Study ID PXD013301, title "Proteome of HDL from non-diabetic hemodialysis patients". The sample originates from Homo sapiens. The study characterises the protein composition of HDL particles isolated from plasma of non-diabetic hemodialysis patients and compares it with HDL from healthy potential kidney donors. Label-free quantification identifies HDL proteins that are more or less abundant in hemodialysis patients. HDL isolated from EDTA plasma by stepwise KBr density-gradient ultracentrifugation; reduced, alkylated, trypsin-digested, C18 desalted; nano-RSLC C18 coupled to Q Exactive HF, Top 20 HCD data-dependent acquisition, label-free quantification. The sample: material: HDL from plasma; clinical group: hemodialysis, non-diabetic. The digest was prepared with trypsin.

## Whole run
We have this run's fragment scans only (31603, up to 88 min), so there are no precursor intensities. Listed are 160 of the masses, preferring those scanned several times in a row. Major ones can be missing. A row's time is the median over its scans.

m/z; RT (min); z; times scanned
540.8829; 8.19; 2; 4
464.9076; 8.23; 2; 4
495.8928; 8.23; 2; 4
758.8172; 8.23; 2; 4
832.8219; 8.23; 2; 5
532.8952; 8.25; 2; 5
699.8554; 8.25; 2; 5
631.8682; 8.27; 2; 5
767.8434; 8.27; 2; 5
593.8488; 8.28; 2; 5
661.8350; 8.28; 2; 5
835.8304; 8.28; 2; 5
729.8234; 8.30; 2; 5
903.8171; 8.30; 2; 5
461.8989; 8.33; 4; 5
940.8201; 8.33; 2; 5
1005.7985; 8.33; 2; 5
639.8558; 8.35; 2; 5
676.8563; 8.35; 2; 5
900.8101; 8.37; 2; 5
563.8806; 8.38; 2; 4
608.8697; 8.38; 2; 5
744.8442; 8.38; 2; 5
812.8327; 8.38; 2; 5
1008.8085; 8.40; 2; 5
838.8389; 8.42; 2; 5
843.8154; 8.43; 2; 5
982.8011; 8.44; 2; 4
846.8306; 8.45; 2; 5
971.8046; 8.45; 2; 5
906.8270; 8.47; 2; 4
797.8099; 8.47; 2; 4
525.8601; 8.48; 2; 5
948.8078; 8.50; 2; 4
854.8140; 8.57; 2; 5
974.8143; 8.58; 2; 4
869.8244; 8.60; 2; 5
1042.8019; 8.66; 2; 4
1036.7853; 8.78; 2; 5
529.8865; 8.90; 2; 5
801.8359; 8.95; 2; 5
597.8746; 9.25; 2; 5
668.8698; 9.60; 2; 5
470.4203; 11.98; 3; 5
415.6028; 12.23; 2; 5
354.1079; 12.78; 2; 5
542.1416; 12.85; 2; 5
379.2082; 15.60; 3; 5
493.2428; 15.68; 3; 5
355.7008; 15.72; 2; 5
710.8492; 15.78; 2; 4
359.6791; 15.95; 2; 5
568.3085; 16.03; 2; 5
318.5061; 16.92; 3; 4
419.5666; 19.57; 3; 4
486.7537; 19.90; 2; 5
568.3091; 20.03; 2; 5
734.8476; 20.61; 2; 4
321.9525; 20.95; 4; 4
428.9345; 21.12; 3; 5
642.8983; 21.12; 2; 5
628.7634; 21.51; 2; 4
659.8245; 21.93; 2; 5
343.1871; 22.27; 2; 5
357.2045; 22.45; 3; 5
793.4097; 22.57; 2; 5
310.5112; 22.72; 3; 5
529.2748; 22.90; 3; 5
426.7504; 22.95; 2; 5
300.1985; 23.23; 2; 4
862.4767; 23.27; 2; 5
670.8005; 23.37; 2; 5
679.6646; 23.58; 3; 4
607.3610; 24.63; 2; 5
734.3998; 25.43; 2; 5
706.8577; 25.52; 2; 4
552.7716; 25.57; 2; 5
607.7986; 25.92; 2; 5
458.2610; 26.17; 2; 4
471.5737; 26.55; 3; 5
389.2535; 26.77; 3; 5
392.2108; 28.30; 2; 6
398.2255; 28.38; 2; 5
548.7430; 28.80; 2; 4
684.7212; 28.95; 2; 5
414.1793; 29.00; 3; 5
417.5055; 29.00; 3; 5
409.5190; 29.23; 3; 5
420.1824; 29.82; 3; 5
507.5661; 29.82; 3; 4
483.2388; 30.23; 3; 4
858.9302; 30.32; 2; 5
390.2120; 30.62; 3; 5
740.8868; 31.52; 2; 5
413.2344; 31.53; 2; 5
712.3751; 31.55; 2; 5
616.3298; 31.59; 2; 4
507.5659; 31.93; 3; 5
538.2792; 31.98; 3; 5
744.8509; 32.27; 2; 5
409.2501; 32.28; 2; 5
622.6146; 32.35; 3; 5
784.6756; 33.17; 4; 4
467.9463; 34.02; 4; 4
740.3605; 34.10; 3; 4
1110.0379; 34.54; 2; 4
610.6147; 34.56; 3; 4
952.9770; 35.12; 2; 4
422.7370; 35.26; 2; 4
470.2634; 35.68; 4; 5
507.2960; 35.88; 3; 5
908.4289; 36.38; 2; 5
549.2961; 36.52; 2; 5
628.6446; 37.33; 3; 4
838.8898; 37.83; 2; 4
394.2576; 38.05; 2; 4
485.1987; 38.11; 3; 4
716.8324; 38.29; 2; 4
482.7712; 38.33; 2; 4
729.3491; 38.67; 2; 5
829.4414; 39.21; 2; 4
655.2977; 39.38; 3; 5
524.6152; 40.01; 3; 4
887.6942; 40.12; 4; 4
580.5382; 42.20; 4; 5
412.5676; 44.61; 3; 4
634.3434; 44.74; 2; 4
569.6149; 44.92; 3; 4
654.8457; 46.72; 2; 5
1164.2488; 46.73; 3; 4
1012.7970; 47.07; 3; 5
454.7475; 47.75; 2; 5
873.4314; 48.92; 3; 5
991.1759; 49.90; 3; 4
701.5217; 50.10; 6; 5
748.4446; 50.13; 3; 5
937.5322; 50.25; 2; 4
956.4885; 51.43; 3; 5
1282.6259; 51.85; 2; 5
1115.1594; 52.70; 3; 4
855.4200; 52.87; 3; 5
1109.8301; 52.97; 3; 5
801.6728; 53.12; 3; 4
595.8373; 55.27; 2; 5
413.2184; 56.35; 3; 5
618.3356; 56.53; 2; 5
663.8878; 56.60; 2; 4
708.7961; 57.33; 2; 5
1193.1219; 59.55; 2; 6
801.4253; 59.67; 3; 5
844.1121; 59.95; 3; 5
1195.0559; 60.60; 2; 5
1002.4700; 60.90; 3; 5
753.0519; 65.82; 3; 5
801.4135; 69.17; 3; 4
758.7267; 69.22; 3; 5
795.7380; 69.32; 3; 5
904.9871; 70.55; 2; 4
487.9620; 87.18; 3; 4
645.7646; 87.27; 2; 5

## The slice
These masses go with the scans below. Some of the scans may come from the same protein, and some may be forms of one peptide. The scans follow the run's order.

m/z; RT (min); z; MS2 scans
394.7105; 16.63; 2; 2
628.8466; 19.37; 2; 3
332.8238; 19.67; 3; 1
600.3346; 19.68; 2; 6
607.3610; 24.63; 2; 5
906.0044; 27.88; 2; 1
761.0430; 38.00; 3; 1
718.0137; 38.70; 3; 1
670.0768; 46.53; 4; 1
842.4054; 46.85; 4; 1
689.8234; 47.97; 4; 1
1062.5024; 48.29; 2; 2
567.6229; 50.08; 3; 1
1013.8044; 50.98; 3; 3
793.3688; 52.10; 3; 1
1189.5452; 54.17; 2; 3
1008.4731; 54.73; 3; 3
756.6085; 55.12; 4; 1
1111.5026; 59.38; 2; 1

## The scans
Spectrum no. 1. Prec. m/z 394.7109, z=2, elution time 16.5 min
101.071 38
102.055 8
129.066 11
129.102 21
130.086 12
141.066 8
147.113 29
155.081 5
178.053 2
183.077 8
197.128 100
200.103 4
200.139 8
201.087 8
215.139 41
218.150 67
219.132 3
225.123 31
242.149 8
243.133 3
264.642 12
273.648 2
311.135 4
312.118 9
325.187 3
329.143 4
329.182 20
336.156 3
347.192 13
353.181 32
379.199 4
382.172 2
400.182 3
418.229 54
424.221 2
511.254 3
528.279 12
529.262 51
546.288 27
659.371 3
Proposed peptide: ELQAEAK (prob. 99%)
Peak annotations: Q immonium = 101.071; a1 = 102.055; y1-H2O = 129.102; y1-NH3 = 130.086; y1 = 147.113; AE-H2O internal = 183.077; QA internal = 200.103; y2-H2O = 200.139; AE internal = 201.087; a2 = 215.139; y2 = 218.150; b2-H2O = 225.123; LQ internal = 242.149; b2 = 243.133; y5-H2O++ = 264.642; y5++ = 273.648; QAE-H2O internal = 311.135; QAE internal = 329.143; y3-H2O = 329.182; y3 = 347.192; b3-H2O = 353.181; QAEA internal = 400.182; y4 = 418.229; b4-H2O = 424.221; y5-H2O = 528.279; y5-NH3 = 529.262; y5 = 546.288; y6 = 659.371

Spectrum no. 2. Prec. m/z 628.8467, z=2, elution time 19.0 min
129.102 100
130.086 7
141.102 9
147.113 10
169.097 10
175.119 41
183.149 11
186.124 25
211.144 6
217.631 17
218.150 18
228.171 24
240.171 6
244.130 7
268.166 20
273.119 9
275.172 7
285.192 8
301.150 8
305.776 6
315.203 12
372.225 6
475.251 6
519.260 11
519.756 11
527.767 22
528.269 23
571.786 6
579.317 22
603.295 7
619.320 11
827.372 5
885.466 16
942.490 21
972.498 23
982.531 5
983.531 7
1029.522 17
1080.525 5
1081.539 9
Proposed peptide: VKSPELQAE(+57.02)AK (prob. 65%)
Peak annotations: y1-H2O = 129.102; y1-NH3 = 130.086; y1 = 147.113; b2-NH3 = 211.144; y2 = 218.150; b2 = 228.171; b3 = 315.203; y4 = 475.251; y10++ = 579.317; y8 = 942.490; y9 = 1029.522

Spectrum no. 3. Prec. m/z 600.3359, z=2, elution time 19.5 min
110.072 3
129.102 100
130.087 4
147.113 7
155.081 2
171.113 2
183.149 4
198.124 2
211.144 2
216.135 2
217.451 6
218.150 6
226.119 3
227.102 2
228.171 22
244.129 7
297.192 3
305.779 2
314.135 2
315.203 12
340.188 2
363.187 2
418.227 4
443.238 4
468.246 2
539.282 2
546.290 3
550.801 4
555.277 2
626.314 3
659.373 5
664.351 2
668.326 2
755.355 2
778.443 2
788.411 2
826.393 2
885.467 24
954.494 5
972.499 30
Compared with scan 1, the neutral mass is about 411.25 Da heavier. Shared peaks include scan 1's y1, y2, y4, y5 and y6.
Proposed peptide: VKSPELQAEAK (prob. 99%)
Peak annotations: y1-H2O = 129.102; y1-NH3 = 130.087; y1 = 147.113; KS-H2O internal = 198.124; b2-NH3 = 211.144; KS internal = 216.135; y2 = 218.150; PE internal = 227.102; b2 = 228.171; b3-H2O = 297.192; SPE internal = 314.135; b3 = 315.203; PEL internal = 340.188; y4 = 418.227; y8++ = 443.238; PELQ internal = 468.246; PELQA internal = 539.282; y5 = 546.290; y10++ = 550.801; y6 = 659.373; PELQAE internal = 668.326; y7 = 788.411; y8 = 885.467; y9-H2O = 954.494; y9 = 972.499

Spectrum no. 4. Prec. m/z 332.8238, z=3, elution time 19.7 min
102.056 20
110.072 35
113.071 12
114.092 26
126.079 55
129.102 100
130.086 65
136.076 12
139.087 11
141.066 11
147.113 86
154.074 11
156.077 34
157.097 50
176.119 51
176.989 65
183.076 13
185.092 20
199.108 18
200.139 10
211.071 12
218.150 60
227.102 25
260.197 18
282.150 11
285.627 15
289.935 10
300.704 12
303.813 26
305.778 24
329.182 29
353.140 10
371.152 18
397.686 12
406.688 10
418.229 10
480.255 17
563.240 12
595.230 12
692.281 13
Proposed peptide: SPELQAEAK with an aluminium ion in place of three protons (+23.958 Da); the site is not settled (prob. 90%)
Peak annotations: E immonium = 102.056; y1-H2O = 129.102; y1-NH3 = 130.086; y1 = 147.113; a2 = 157.097; b2 = 185.092; y2-H2O = 200.139; y2 = 218.150; y5++ = 285.627; y8+++ = 303.813; y3-H2O = 353.140; y3 = 371.152; y7-H2O++ = 397.686; y7++ = 406.688; PELQAE(+23.96) internal = 692.281

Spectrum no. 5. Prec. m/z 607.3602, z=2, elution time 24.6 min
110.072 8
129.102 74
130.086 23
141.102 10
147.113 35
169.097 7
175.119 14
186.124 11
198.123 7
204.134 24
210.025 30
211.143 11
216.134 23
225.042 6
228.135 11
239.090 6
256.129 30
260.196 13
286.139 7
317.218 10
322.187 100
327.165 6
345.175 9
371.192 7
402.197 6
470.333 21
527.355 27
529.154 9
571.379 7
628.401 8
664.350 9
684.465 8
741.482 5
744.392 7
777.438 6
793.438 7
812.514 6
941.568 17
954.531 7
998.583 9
Proposed peptide: SKE(+57.02)QLTPLIK (prob. 45%); else (+57.02)-SKEQLTPLIK (prob. 20%)
Positional isomers that this scan does not fully resolve.
Peak annotations for the first candidate: y1-H2O = 129.102; y1-NH3 = 130.086; y1 = 147.113; b2-H2O = 198.123; b2 = 216.134; y2 = 260.196; b3 = 402.197; y4 = 470.333; y5 = 571.379; y6 = 684.465; b6 = 744.392; y7 = 812.514; b8 = 954.531; y8 = 998.583

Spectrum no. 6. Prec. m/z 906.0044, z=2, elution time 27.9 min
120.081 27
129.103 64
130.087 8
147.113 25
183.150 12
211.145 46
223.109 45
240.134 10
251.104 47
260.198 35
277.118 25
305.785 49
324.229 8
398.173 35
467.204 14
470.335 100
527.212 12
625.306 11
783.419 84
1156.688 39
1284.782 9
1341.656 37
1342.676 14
Proposed peptide: SYFEKSKEQLTPLIK (prob. 99%)
Peak annotations: F immonium = 120.081; y1-H2O = 129.103; y1-NH3 = 130.087; y1 = 147.113; PL-CO internal = 183.150; PL internal = 211.145; a2 = 223.109; b2 = 251.104; y2 = 260.198; FE internal = 277.118; PLI internal = 324.229; b3 = 398.173; y4 = 470.335; b4 = 527.212; y10 = 1156.688; y11 = 1284.782; b11 = 1341.656

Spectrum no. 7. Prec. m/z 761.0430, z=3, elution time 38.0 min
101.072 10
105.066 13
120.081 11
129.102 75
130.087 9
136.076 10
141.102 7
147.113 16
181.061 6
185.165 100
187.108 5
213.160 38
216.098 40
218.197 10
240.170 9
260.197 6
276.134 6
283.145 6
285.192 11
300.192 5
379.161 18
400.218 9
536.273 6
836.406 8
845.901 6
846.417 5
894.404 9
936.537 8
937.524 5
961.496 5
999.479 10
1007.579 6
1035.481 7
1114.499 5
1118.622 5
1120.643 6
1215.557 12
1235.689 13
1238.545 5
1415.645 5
Proposed peptide: LVSQYFQTVTDYGKDLM(+15.99)EK (prob. 99%)
Peak annotations: Q immonium = 101.072; F immonium = 120.081; y1-H2O = 129.102; y1-NH3 = 130.087; Y immonium = 136.076; y1 = 147.113; a2 = 185.165; VS internal = 187.108; b2 = 213.160; SQ internal = 216.098; FQ internal = 276.134; b3 = 300.192; SQY internal = 379.161; y4 = 536.273; y7 = 836.406; y14++ = 845.901; y8 = 999.479; y9 = 1114.499; y10 = 1215.557; y12 = 1415.645

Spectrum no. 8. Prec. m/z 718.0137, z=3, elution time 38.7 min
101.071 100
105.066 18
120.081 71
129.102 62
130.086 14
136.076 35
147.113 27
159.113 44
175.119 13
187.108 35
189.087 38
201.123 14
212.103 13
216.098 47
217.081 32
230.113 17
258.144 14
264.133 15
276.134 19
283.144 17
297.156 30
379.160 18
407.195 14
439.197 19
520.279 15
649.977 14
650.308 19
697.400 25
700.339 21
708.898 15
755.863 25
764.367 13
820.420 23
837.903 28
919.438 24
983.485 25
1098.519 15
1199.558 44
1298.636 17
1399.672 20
Proposed peptide: VSQYFQTVTDYGKDLMEK (prob. 99%)
Peak annotations: Q immonium = 101.071; F immonium = 120.081; y1-H2O = 129.102; y1-NH3 = 130.086; Y immonium = 136.076; y1 = 147.113; a2 = 159.113; b2 = 187.108; TD-CO internal = 189.087; TV internal = 201.123; QT-H2O internal = 212.103; SQ internal = 216.098; TD internal = 217.081; QT internal = 230.113; y2-H2O = 258.144; FQ internal = 276.134; b3-H2O = 297.156; SQY internal = 379.160; y3 = 407.195; QYF internal = 439.197; y4 = 520.279; y12++ = 700.339; y13-NH3++ = 755.863; y13++ = 764.367; y7 = 820.420; y14++ = 837.903; y15++ = 919.438; y8 = 983.485; y9 = 1098.519; y10 = 1199.558; y11 = 1298.636; y12 = 1399.672

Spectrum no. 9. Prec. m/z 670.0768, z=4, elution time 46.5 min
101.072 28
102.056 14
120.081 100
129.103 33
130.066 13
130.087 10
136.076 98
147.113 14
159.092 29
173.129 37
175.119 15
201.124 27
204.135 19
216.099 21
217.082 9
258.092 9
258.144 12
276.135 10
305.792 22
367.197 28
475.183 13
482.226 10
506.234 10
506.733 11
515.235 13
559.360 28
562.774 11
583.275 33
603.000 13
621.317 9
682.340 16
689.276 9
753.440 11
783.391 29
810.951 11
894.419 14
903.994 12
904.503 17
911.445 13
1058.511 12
Proposed peptide: QAKEPC(+57.02)VESLVSQYFQTVTDYGK (prob. 99%)
Peak annotations: a1 = 101.072; E immonium = 102.056; F immonium = 120.081; y1-H2O = 129.103; y1-NH3 = 130.087; Y immonium = 136.076; y1 = 147.113; SL-CO internal = 173.129; SL internal = 201.124; y2 = 204.135; SQ internal = 216.099; ES internal = 217.082; PC(+57.02) internal = 258.092; KE internal = 258.144; FQ internal = 276.135; y3 = 367.197; y4 = 482.226; b9-H2O++ = 506.234; b9-NH3++ = 506.733; b9++ = 515.235; b10-H2O++ = 562.774; y5 = 583.275; b11++ = 621.317; y6 = 682.340; y7 = 783.391; y8-NH3 = 894.419; y8 = 911.445; y9 = 1058.511

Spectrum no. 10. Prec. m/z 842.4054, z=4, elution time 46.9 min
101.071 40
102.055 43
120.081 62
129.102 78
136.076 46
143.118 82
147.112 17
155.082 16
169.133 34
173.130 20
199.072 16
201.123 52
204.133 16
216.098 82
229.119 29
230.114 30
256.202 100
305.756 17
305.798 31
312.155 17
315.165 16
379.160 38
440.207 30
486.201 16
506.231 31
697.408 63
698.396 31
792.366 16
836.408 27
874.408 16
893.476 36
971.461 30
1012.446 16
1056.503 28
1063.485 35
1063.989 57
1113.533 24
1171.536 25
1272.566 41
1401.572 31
Proposed peptide: QAKEPC(+57.02)VESLVSQYFQTVTDYGKDLM(+15.99)E(+57.02)K (prob. 30%)
Peak annotations: a1 = 101.071; E immonium = 102.055; F immonium = 120.081; y1-H2O = 129.102; Y immonium = 136.076; y1 = 147.112; b4++ = 229.119; y2-H2O = 315.165; SQY internal = 379.160; b4-NH3 = 440.207; EPC(+57.02)V internal = 486.201; b9-H2O++ = 506.231; y13-NH3++ = 792.366; y6 = 836.408; y14++ = 874.408; b9-NH3 = 1012.446; y8 = 1056.503; y17++ = 1063.485; y17++ isotope = 1063.989; y9 = 1171.536; y10 = 1272.566

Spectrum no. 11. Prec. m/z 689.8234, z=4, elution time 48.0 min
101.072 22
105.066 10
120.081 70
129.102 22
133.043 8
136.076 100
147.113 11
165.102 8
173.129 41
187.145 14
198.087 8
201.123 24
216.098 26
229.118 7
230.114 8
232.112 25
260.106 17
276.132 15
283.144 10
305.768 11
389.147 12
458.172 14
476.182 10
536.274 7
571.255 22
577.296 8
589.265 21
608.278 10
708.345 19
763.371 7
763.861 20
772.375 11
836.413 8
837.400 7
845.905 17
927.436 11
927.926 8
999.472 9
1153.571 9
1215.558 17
Compared with scan 7, this peptide measures about 475.16 Da heavier. Recurring here: scan 7's y1, y4, y7, y8, y10 and y14++.
Proposed peptide: C(+57.02)VESLVSQYFQTVTDYGKDLM(+15.99)EK (prob. 99%)
Peak annotations: Q immonium = 101.072; F immonium = 120.081; y1-H2O = 129.102; a1 = 133.043; Y immonium = 136.076; y1 = 147.113; SL-CO internal = 173.129; SQ-H2O internal = 198.087; SL internal = 201.123; SQ internal = 216.098; VE internal = 229.118; QT internal = 230.114; a2 = 232.112; b2 = 260.106; b3 = 389.147; b4-H2O = 458.172; b4 = 476.182; y4 = 536.274; b5-H2O = 571.255; b5 = 589.265; y10++ = 608.278; y12++ = 708.345; y13-H2O++ = 763.371; y13-NH3++ = 763.861; y13++ = 772.375; y7 = 836.413; y14-NH3++ = 837.400; y14++ = 845.905; y15++ = 927.436; y8 = 999.472; y10 = 1215.558

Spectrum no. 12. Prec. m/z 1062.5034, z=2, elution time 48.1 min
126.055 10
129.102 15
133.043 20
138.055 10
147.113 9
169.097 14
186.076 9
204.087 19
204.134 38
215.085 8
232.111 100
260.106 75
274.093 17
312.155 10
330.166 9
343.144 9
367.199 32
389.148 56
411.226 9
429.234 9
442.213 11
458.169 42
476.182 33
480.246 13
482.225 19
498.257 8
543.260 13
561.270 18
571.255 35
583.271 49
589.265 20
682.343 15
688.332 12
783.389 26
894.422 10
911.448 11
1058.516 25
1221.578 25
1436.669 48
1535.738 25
Against scan 9, the neutral mass is about 553.29 Da lighter. The peaks in common include that scan's y2, y3, y4, y5, y6, y7, y8 and y9.
Proposed peptide: C(+57.02)VESLVSQYFQTVTDYGK (prob. 99%)
Peak annotations: y1-H2O = 129.102; a1 = 133.043; y1 = 147.113; y2 = 204.134; a2 = 232.111; b2 = 260.106; ESL-H2O internal = 312.155; ESL internal = 330.166; y3 = 367.199; b3 = 389.148; VESL internal = 429.234; b4-H2O = 458.169; b4 = 476.182; y4 = 482.225; a5 = 561.270; b5-H2O = 571.255; y5 = 583.271; b5 = 589.265; y6 = 682.343; b6 = 688.332; y7 = 783.389; y8-NH3 = 894.422; y8 = 911.448; y9 = 1058.516; y10 = 1221.578; y12 = 1436.669; y13 = 1535.738

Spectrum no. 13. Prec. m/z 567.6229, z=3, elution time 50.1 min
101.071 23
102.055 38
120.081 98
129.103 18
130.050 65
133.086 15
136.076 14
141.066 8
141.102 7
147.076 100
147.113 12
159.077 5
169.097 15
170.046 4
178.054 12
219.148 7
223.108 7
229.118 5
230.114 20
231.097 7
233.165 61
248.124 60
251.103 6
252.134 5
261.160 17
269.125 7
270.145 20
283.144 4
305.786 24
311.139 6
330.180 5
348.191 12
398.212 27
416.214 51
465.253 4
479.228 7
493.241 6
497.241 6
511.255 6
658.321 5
Proposed peptide: FLSYFVELGTQPATQ (prob. 99%)
Peak annotations: Q immonium = 101.071; E immonium = 102.055; F immonium = 120.081; y1-NH3 = 130.050; Y immonium = 136.076; GT-H2O internal = 141.066; PA-CO internal = 141.102; y1 = 147.076; GT internal = 159.077; PA internal = 169.097; SY-CO internal = 223.108; VE internal = 229.118; y2-H2O = 230.114; y2-NH3 = 231.097; a2 = 233.165; y2 = 248.124; SY internal = 251.103; PAT-H2O internal = 252.134; b2 = 261.160; PAT internal = 270.145; YF-CO internal = 283.144; YF internal = 311.139; b3-H2O = 330.180; b3 = 348.191; y4 = 416.214; b4-H2O = 493.241; SYFV internal = 497.241; b4 = 511.255; b5 = 658.321

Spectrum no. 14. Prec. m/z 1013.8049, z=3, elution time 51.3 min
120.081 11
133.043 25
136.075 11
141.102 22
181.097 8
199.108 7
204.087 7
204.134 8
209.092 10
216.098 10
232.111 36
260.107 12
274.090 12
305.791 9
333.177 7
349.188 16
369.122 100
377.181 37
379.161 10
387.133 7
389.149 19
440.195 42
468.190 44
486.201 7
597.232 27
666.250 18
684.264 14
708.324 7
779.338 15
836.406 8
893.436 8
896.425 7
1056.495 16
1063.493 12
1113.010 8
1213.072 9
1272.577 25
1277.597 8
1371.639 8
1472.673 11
Proposed peptide: EPC(+57.02)VESLVSQYFQTVTDYGKDLM(+15.99)EK(+57.02) (prob. 35%); else EPC(+57.02)VESLVSQYFQTVTDYGKDLM(+15.99)E(+57.02)K (prob. 35%)
Positional isomers that this scan does not fully resolve.
Peak annotations for the first candidate: F immonium = 120.081; C(cam) immonium = 133.043; Y immonium = 136.075; a2 = 199.108; y1 = 204.134; b2-H2O = 209.092; SQ internal = 216.098; C(+57.02)V-CO internal = 232.111; C(+57.02)V internal = 260.107; y2 = 333.177; YGK internal = 349.188; b3-H2O = 369.122; FQT internal = 377.181; SQY internal = 379.161; b3 = 387.133; C(+57.02)VE internal = 389.149; b4-H2O = 468.190; b4 = 486.201; b5-H2O = 597.232; b6-H2O = 684.264; y5 = 708.324; y6 = 836.406; y7 = 893.436; b8-H2O = 896.425; y8 = 1056.495; y17++ = 1063.493; y18++ = 1113.010; y20++ = 1213.072; y10 = 1272.577; y21++ = 1277.597; y11 = 1371.639; y12 = 1472.673

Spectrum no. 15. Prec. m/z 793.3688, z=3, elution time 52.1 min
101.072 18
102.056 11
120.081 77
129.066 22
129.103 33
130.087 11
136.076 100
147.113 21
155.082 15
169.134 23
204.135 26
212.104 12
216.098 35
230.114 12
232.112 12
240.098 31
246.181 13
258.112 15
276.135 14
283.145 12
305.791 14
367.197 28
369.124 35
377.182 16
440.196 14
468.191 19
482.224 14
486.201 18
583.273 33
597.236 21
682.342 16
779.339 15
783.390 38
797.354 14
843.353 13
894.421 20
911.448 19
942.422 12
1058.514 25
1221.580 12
Compared with scan 12, this peptide measures about 254.09 Da heavier. Recurring here: scan 12's y3, y4, y5, y6, y7, y8, y9 and y10. Shifted by that mass: scan 12's b5 to 843.353 (b7 here), b6 to 942.422 (b8 here).
Proposed peptide: EPC(+57.02)VES(+27.99)LVSQYFQTVTDYGK (prob. 70%); else EPC(+57.02)VESLVS(+27.99)QYFQTVTDYGK (prob. 15%)
Positional isomers that this scan does not fully resolve.
Peak annotations for the first candidate: Q immonium = 101.072; a1 = 102.056; F immonium = 120.081; y1-H2O = 129.103; y1-NH3 = 130.087; Y immonium = 136.076; y1 = 147.113; y2 = 204.135; QT-H2O internal = 212.104; SQ internal = 216.098; QT internal = 230.114; FQ internal = 276.135; y3 = 367.197; b3-H2O = 369.124; FQT internal = 377.182; b4-H2O = 468.191; y4 = 482.224; b4 = 486.201; y5 = 583.273; b5-H2O = 597.236; y6 = 682.342; y7 = 783.390; b7 = 843.353; y8-NH3 = 894.421; y8 = 911.448; b8 = 942.422; y9 = 1058.514; y10 = 1221.580

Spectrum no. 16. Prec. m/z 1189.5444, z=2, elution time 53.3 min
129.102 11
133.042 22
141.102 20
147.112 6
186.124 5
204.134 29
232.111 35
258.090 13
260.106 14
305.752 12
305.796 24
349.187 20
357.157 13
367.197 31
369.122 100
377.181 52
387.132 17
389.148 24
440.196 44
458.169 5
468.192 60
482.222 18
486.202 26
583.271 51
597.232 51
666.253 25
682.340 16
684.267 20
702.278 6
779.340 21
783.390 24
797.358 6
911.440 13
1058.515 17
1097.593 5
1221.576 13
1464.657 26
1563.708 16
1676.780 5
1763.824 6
Relative to scan 12, the neutral mass is about 254.08 Da heavier. The peaks in common include scan 12's y3, y4, y5, y6, y7, y8, y9 and y10.
Proposed peptide: EPC(+57.02)VESLVS(+27.99)QYFQTVTDYGK (prob. 90%)
Peak annotations: y1-H2O = 129.102; C(cam) immonium = 133.042; y1 = 147.112; y2-H2O = 186.124; y2 = 204.134; C(+57.02)V-CO internal = 232.111; PC(+57.02) internal = 258.090; C(+57.02)V internal = 260.106; y3-H2O = 349.187; PC(+57.02)V internal = 357.157; y3 = 367.197; b3-H2O = 369.122; FQT internal = 377.181; b3 = 387.132; C(+57.02)VE internal = 389.148; b4-H2O = 468.192; y4 = 482.222; b4 = 486.202; y5 = 583.271; b5-H2O = 597.232; y6 = 682.340; b6-H2O = 684.267; b6 = 702.278; y7 = 783.390; b7-H2O = 797.358; y8 = 911.440; y9 = 1058.515; y10 = 1221.576; y12 = 1464.657; y15 = 1763.824

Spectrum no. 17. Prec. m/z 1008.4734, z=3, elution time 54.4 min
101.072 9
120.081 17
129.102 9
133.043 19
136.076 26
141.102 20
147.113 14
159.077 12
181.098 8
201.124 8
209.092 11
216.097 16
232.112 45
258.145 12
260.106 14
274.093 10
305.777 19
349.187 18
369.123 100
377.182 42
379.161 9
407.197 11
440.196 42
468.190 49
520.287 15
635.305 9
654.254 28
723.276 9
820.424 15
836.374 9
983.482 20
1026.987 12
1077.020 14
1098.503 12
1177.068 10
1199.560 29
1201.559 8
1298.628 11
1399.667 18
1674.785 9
Against scan 8, the neutral mass is about 871.38 Da heavier. The peaks in common include scan 8's y3, y4, y7, y8, y9, y10, y11 and y12.
Proposed peptide: EPC(+57.02)VE(+57.02)SLVSQYFQTVTDYGKDLMEK (prob. 70%)
Peak annotations: Q immonium = 101.072; F immonium = 120.081; y1-H2O = 129.102; C(cam) immonium = 133.043; Y immonium = 136.076; y1 = 147.113; SL internal = 201.124; b2-H2O = 209.092; SQ internal = 216.097; C(+57.02)V-CO internal = 232.112; y2-H2O = 258.145; C(+57.02)V internal = 260.106; YGK internal = 349.187; b3-H2O = 369.123; FQT internal = 377.182; SQY internal = 379.161; y3 = 407.197; b4-H2O = 468.190; y4 = 520.287; y5 = 635.305; b5-H2O = 654.254; y7 = 820.424; y8 = 983.482; y17++ = 1026.987; y9 = 1098.503; y10 = 1199.560; y11 = 1298.628; y12 = 1399.667; y14 = 1674.785

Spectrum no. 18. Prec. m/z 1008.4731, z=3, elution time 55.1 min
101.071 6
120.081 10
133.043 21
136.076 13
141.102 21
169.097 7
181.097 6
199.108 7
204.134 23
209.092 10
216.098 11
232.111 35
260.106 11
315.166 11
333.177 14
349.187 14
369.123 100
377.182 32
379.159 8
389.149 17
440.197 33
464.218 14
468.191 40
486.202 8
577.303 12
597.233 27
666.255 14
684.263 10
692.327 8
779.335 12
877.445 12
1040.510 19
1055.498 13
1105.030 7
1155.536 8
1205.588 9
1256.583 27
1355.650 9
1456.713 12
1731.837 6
Proposed peptide: EPC(+57.02)VESLVSQYFQTVTDYGKDLMEK(+57.02) (prob. 55%); else EPC(+57.02)VESLVSQYFQTVTDYGKDLME(+57.02)K (prob. 20%)
Positional isomers that this scan does not fully resolve.
Peak annotations for the first candidate: Q immonium = 101.071; F immonium = 120.081; C(cam) immonium = 133.043; Y immonium = 136.076; a2 = 199.108; y1 = 204.134; b2-H2O = 209.092; SQ internal = 216.098; C(+57.02)V-CO internal = 232.111; C(+57.02)V internal = 260.106; y2-H2O = 315.166; y2 = 333.177; YGK internal = 349.187; b3-H2O = 369.123; FQT internal = 377.182; SQY internal = 379.159; C(+57.02)VE internal = 389.149; y3 = 464.218; b4-H2O = 468.191; b4 = 486.202; y4 = 577.303; b5-H2O = 597.233; b6-H2O = 684.263; y5 = 692.327; y7 = 877.445; y8 = 1040.510; y17++ = 1055.498; y18++ = 1105.030; y9 = 1155.536; y10 = 1256.583; y11 = 1355.650; y12 = 1456.713; y14 = 1731.837

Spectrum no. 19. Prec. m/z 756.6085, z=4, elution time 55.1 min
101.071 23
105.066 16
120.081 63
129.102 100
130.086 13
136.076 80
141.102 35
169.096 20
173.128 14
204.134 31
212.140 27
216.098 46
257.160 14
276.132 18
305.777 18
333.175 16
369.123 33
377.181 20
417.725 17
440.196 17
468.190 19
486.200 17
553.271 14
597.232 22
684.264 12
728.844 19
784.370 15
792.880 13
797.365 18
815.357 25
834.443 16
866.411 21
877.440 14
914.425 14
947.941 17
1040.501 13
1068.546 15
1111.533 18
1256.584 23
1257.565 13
Proposed peptide: EPC(+57.02)VESLVSQYFQTVTDYGKDLME(+57.02)K (prob. 35%)
Peak annotations: Q immonium = 101.071; F immonium = 120.081; y1-H2O = 129.102; y1-NH3 = 130.086; Y immonium = 136.076; SQ internal = 216.098; FQ internal = 276.132; y2 = 333.175; b3-H2O = 369.123; FQT internal = 377.181; b4-H2O = 468.190; b4 = 486.200; b5-H2O = 597.232; b6-H2O = 684.264; y12++ = 728.844; y13-NH3++ = 784.370; y13++ = 792.880; b7 = 815.357; y14++ = 866.411; y7 = 877.440; b8 = 914.425; y15++ = 947.941; y8 = 1040.501; y10 = 1256.584

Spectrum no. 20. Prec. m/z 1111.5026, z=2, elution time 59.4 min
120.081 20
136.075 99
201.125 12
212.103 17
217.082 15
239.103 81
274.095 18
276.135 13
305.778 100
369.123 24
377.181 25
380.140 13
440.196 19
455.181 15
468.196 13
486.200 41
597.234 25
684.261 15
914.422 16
Proposed peptide: EPC(+57.02)VESLVSQYFQTVTDYG (prob. 60%)
Peak annotations: F immonium = 120.081; Y immonium = 136.075; SL internal = 201.125; ES internal = 217.082; y2 = 239.103; FQ internal = 276.135; b3-H2O = 369.123; FQT internal = 377.181; y4 = 455.181; b4-H2O = 468.196; b4 = 486.200; b5-H2O = 597.234; b6-H2O = 684.261; b8 = 914.422

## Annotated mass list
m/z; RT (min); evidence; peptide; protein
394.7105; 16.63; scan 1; ELQAEAK; APOA2
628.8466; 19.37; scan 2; VKSPELQAE(+57.02)AK (uncertain); APOA2, if the peptide is right
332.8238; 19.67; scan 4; SPELQAEAK with an aluminium ion in place of three protons (+23.958 Da) (unlocalised); APOA2
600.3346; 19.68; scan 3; VKSPELQAEAK; APOA2
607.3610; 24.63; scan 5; SKE(+57.02)QLTPLIK (only a guess); APOA2, if the peptide is right
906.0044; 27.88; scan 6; SYFEKSKEQLTPLIK; APOA2
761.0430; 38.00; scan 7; LVSQYFQTVTDYGKDLM(+15.99)EK; APOA2
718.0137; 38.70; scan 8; VSQYFQTVTDYGKDLMEK; APOA2
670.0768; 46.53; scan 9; QAKEPC(+57.02)VESLVSQYFQTVTDYGK; APOA2
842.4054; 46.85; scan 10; QAKEPC(+57.02)VESLVSQYFQTVTDYGKDLM(+15.99)E(+57.02)K (only a guess); APOA2, if the peptide is right
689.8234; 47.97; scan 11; C(+57.02)VESLVSQYFQTVTDYGKDLM(+15.99)EK; APOA2
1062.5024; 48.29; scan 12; C(+57.02)VESLVSQYFQTVTDYGK; APOA2
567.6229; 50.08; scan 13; FLSYFVELGTQPATQ; APOA2
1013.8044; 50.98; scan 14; EPC(+57.02)VESLVSQYFQTVTDYGKDLM(+15.99)EK(+57.02) (only a guess); APOA2, if the peptide is right
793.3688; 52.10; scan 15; EPC(+57.02)VES(+27.99)LVSQYFQTVTDYGK (site uncertain); APOA2
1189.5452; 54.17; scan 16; EPC(+57.02)VESLVS(+27.99)QYFQTVTDYGK; APOA2
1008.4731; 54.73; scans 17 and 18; EPC(+57.02)VE(+57.02)SLVSQYFQTVTDYGKDLMEK (uncertain); APOA2, if the peptide is right
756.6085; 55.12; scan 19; EPC(+57.02)VESLVSQYFQTVTDYGKDLME(+57.02)K (only a guess); APOA2, if the peptide is right
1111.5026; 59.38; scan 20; EPC(+57.02)VESLVSQYFQTVTDYG (uncertain); APOA2, if the peptide is right

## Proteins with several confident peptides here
- Scans 1, 3, 4, 6, 7, 8, 9, 11, 12, 13, 15 and 16: 11 peptides of Apolipoprotein A-II (APOA2, P02652). These scans cover residues 24-77 and 86-100 of its 100 residues. Scans 2, 5, 10, 14, 17, 18, 19 and 20 may belong here too.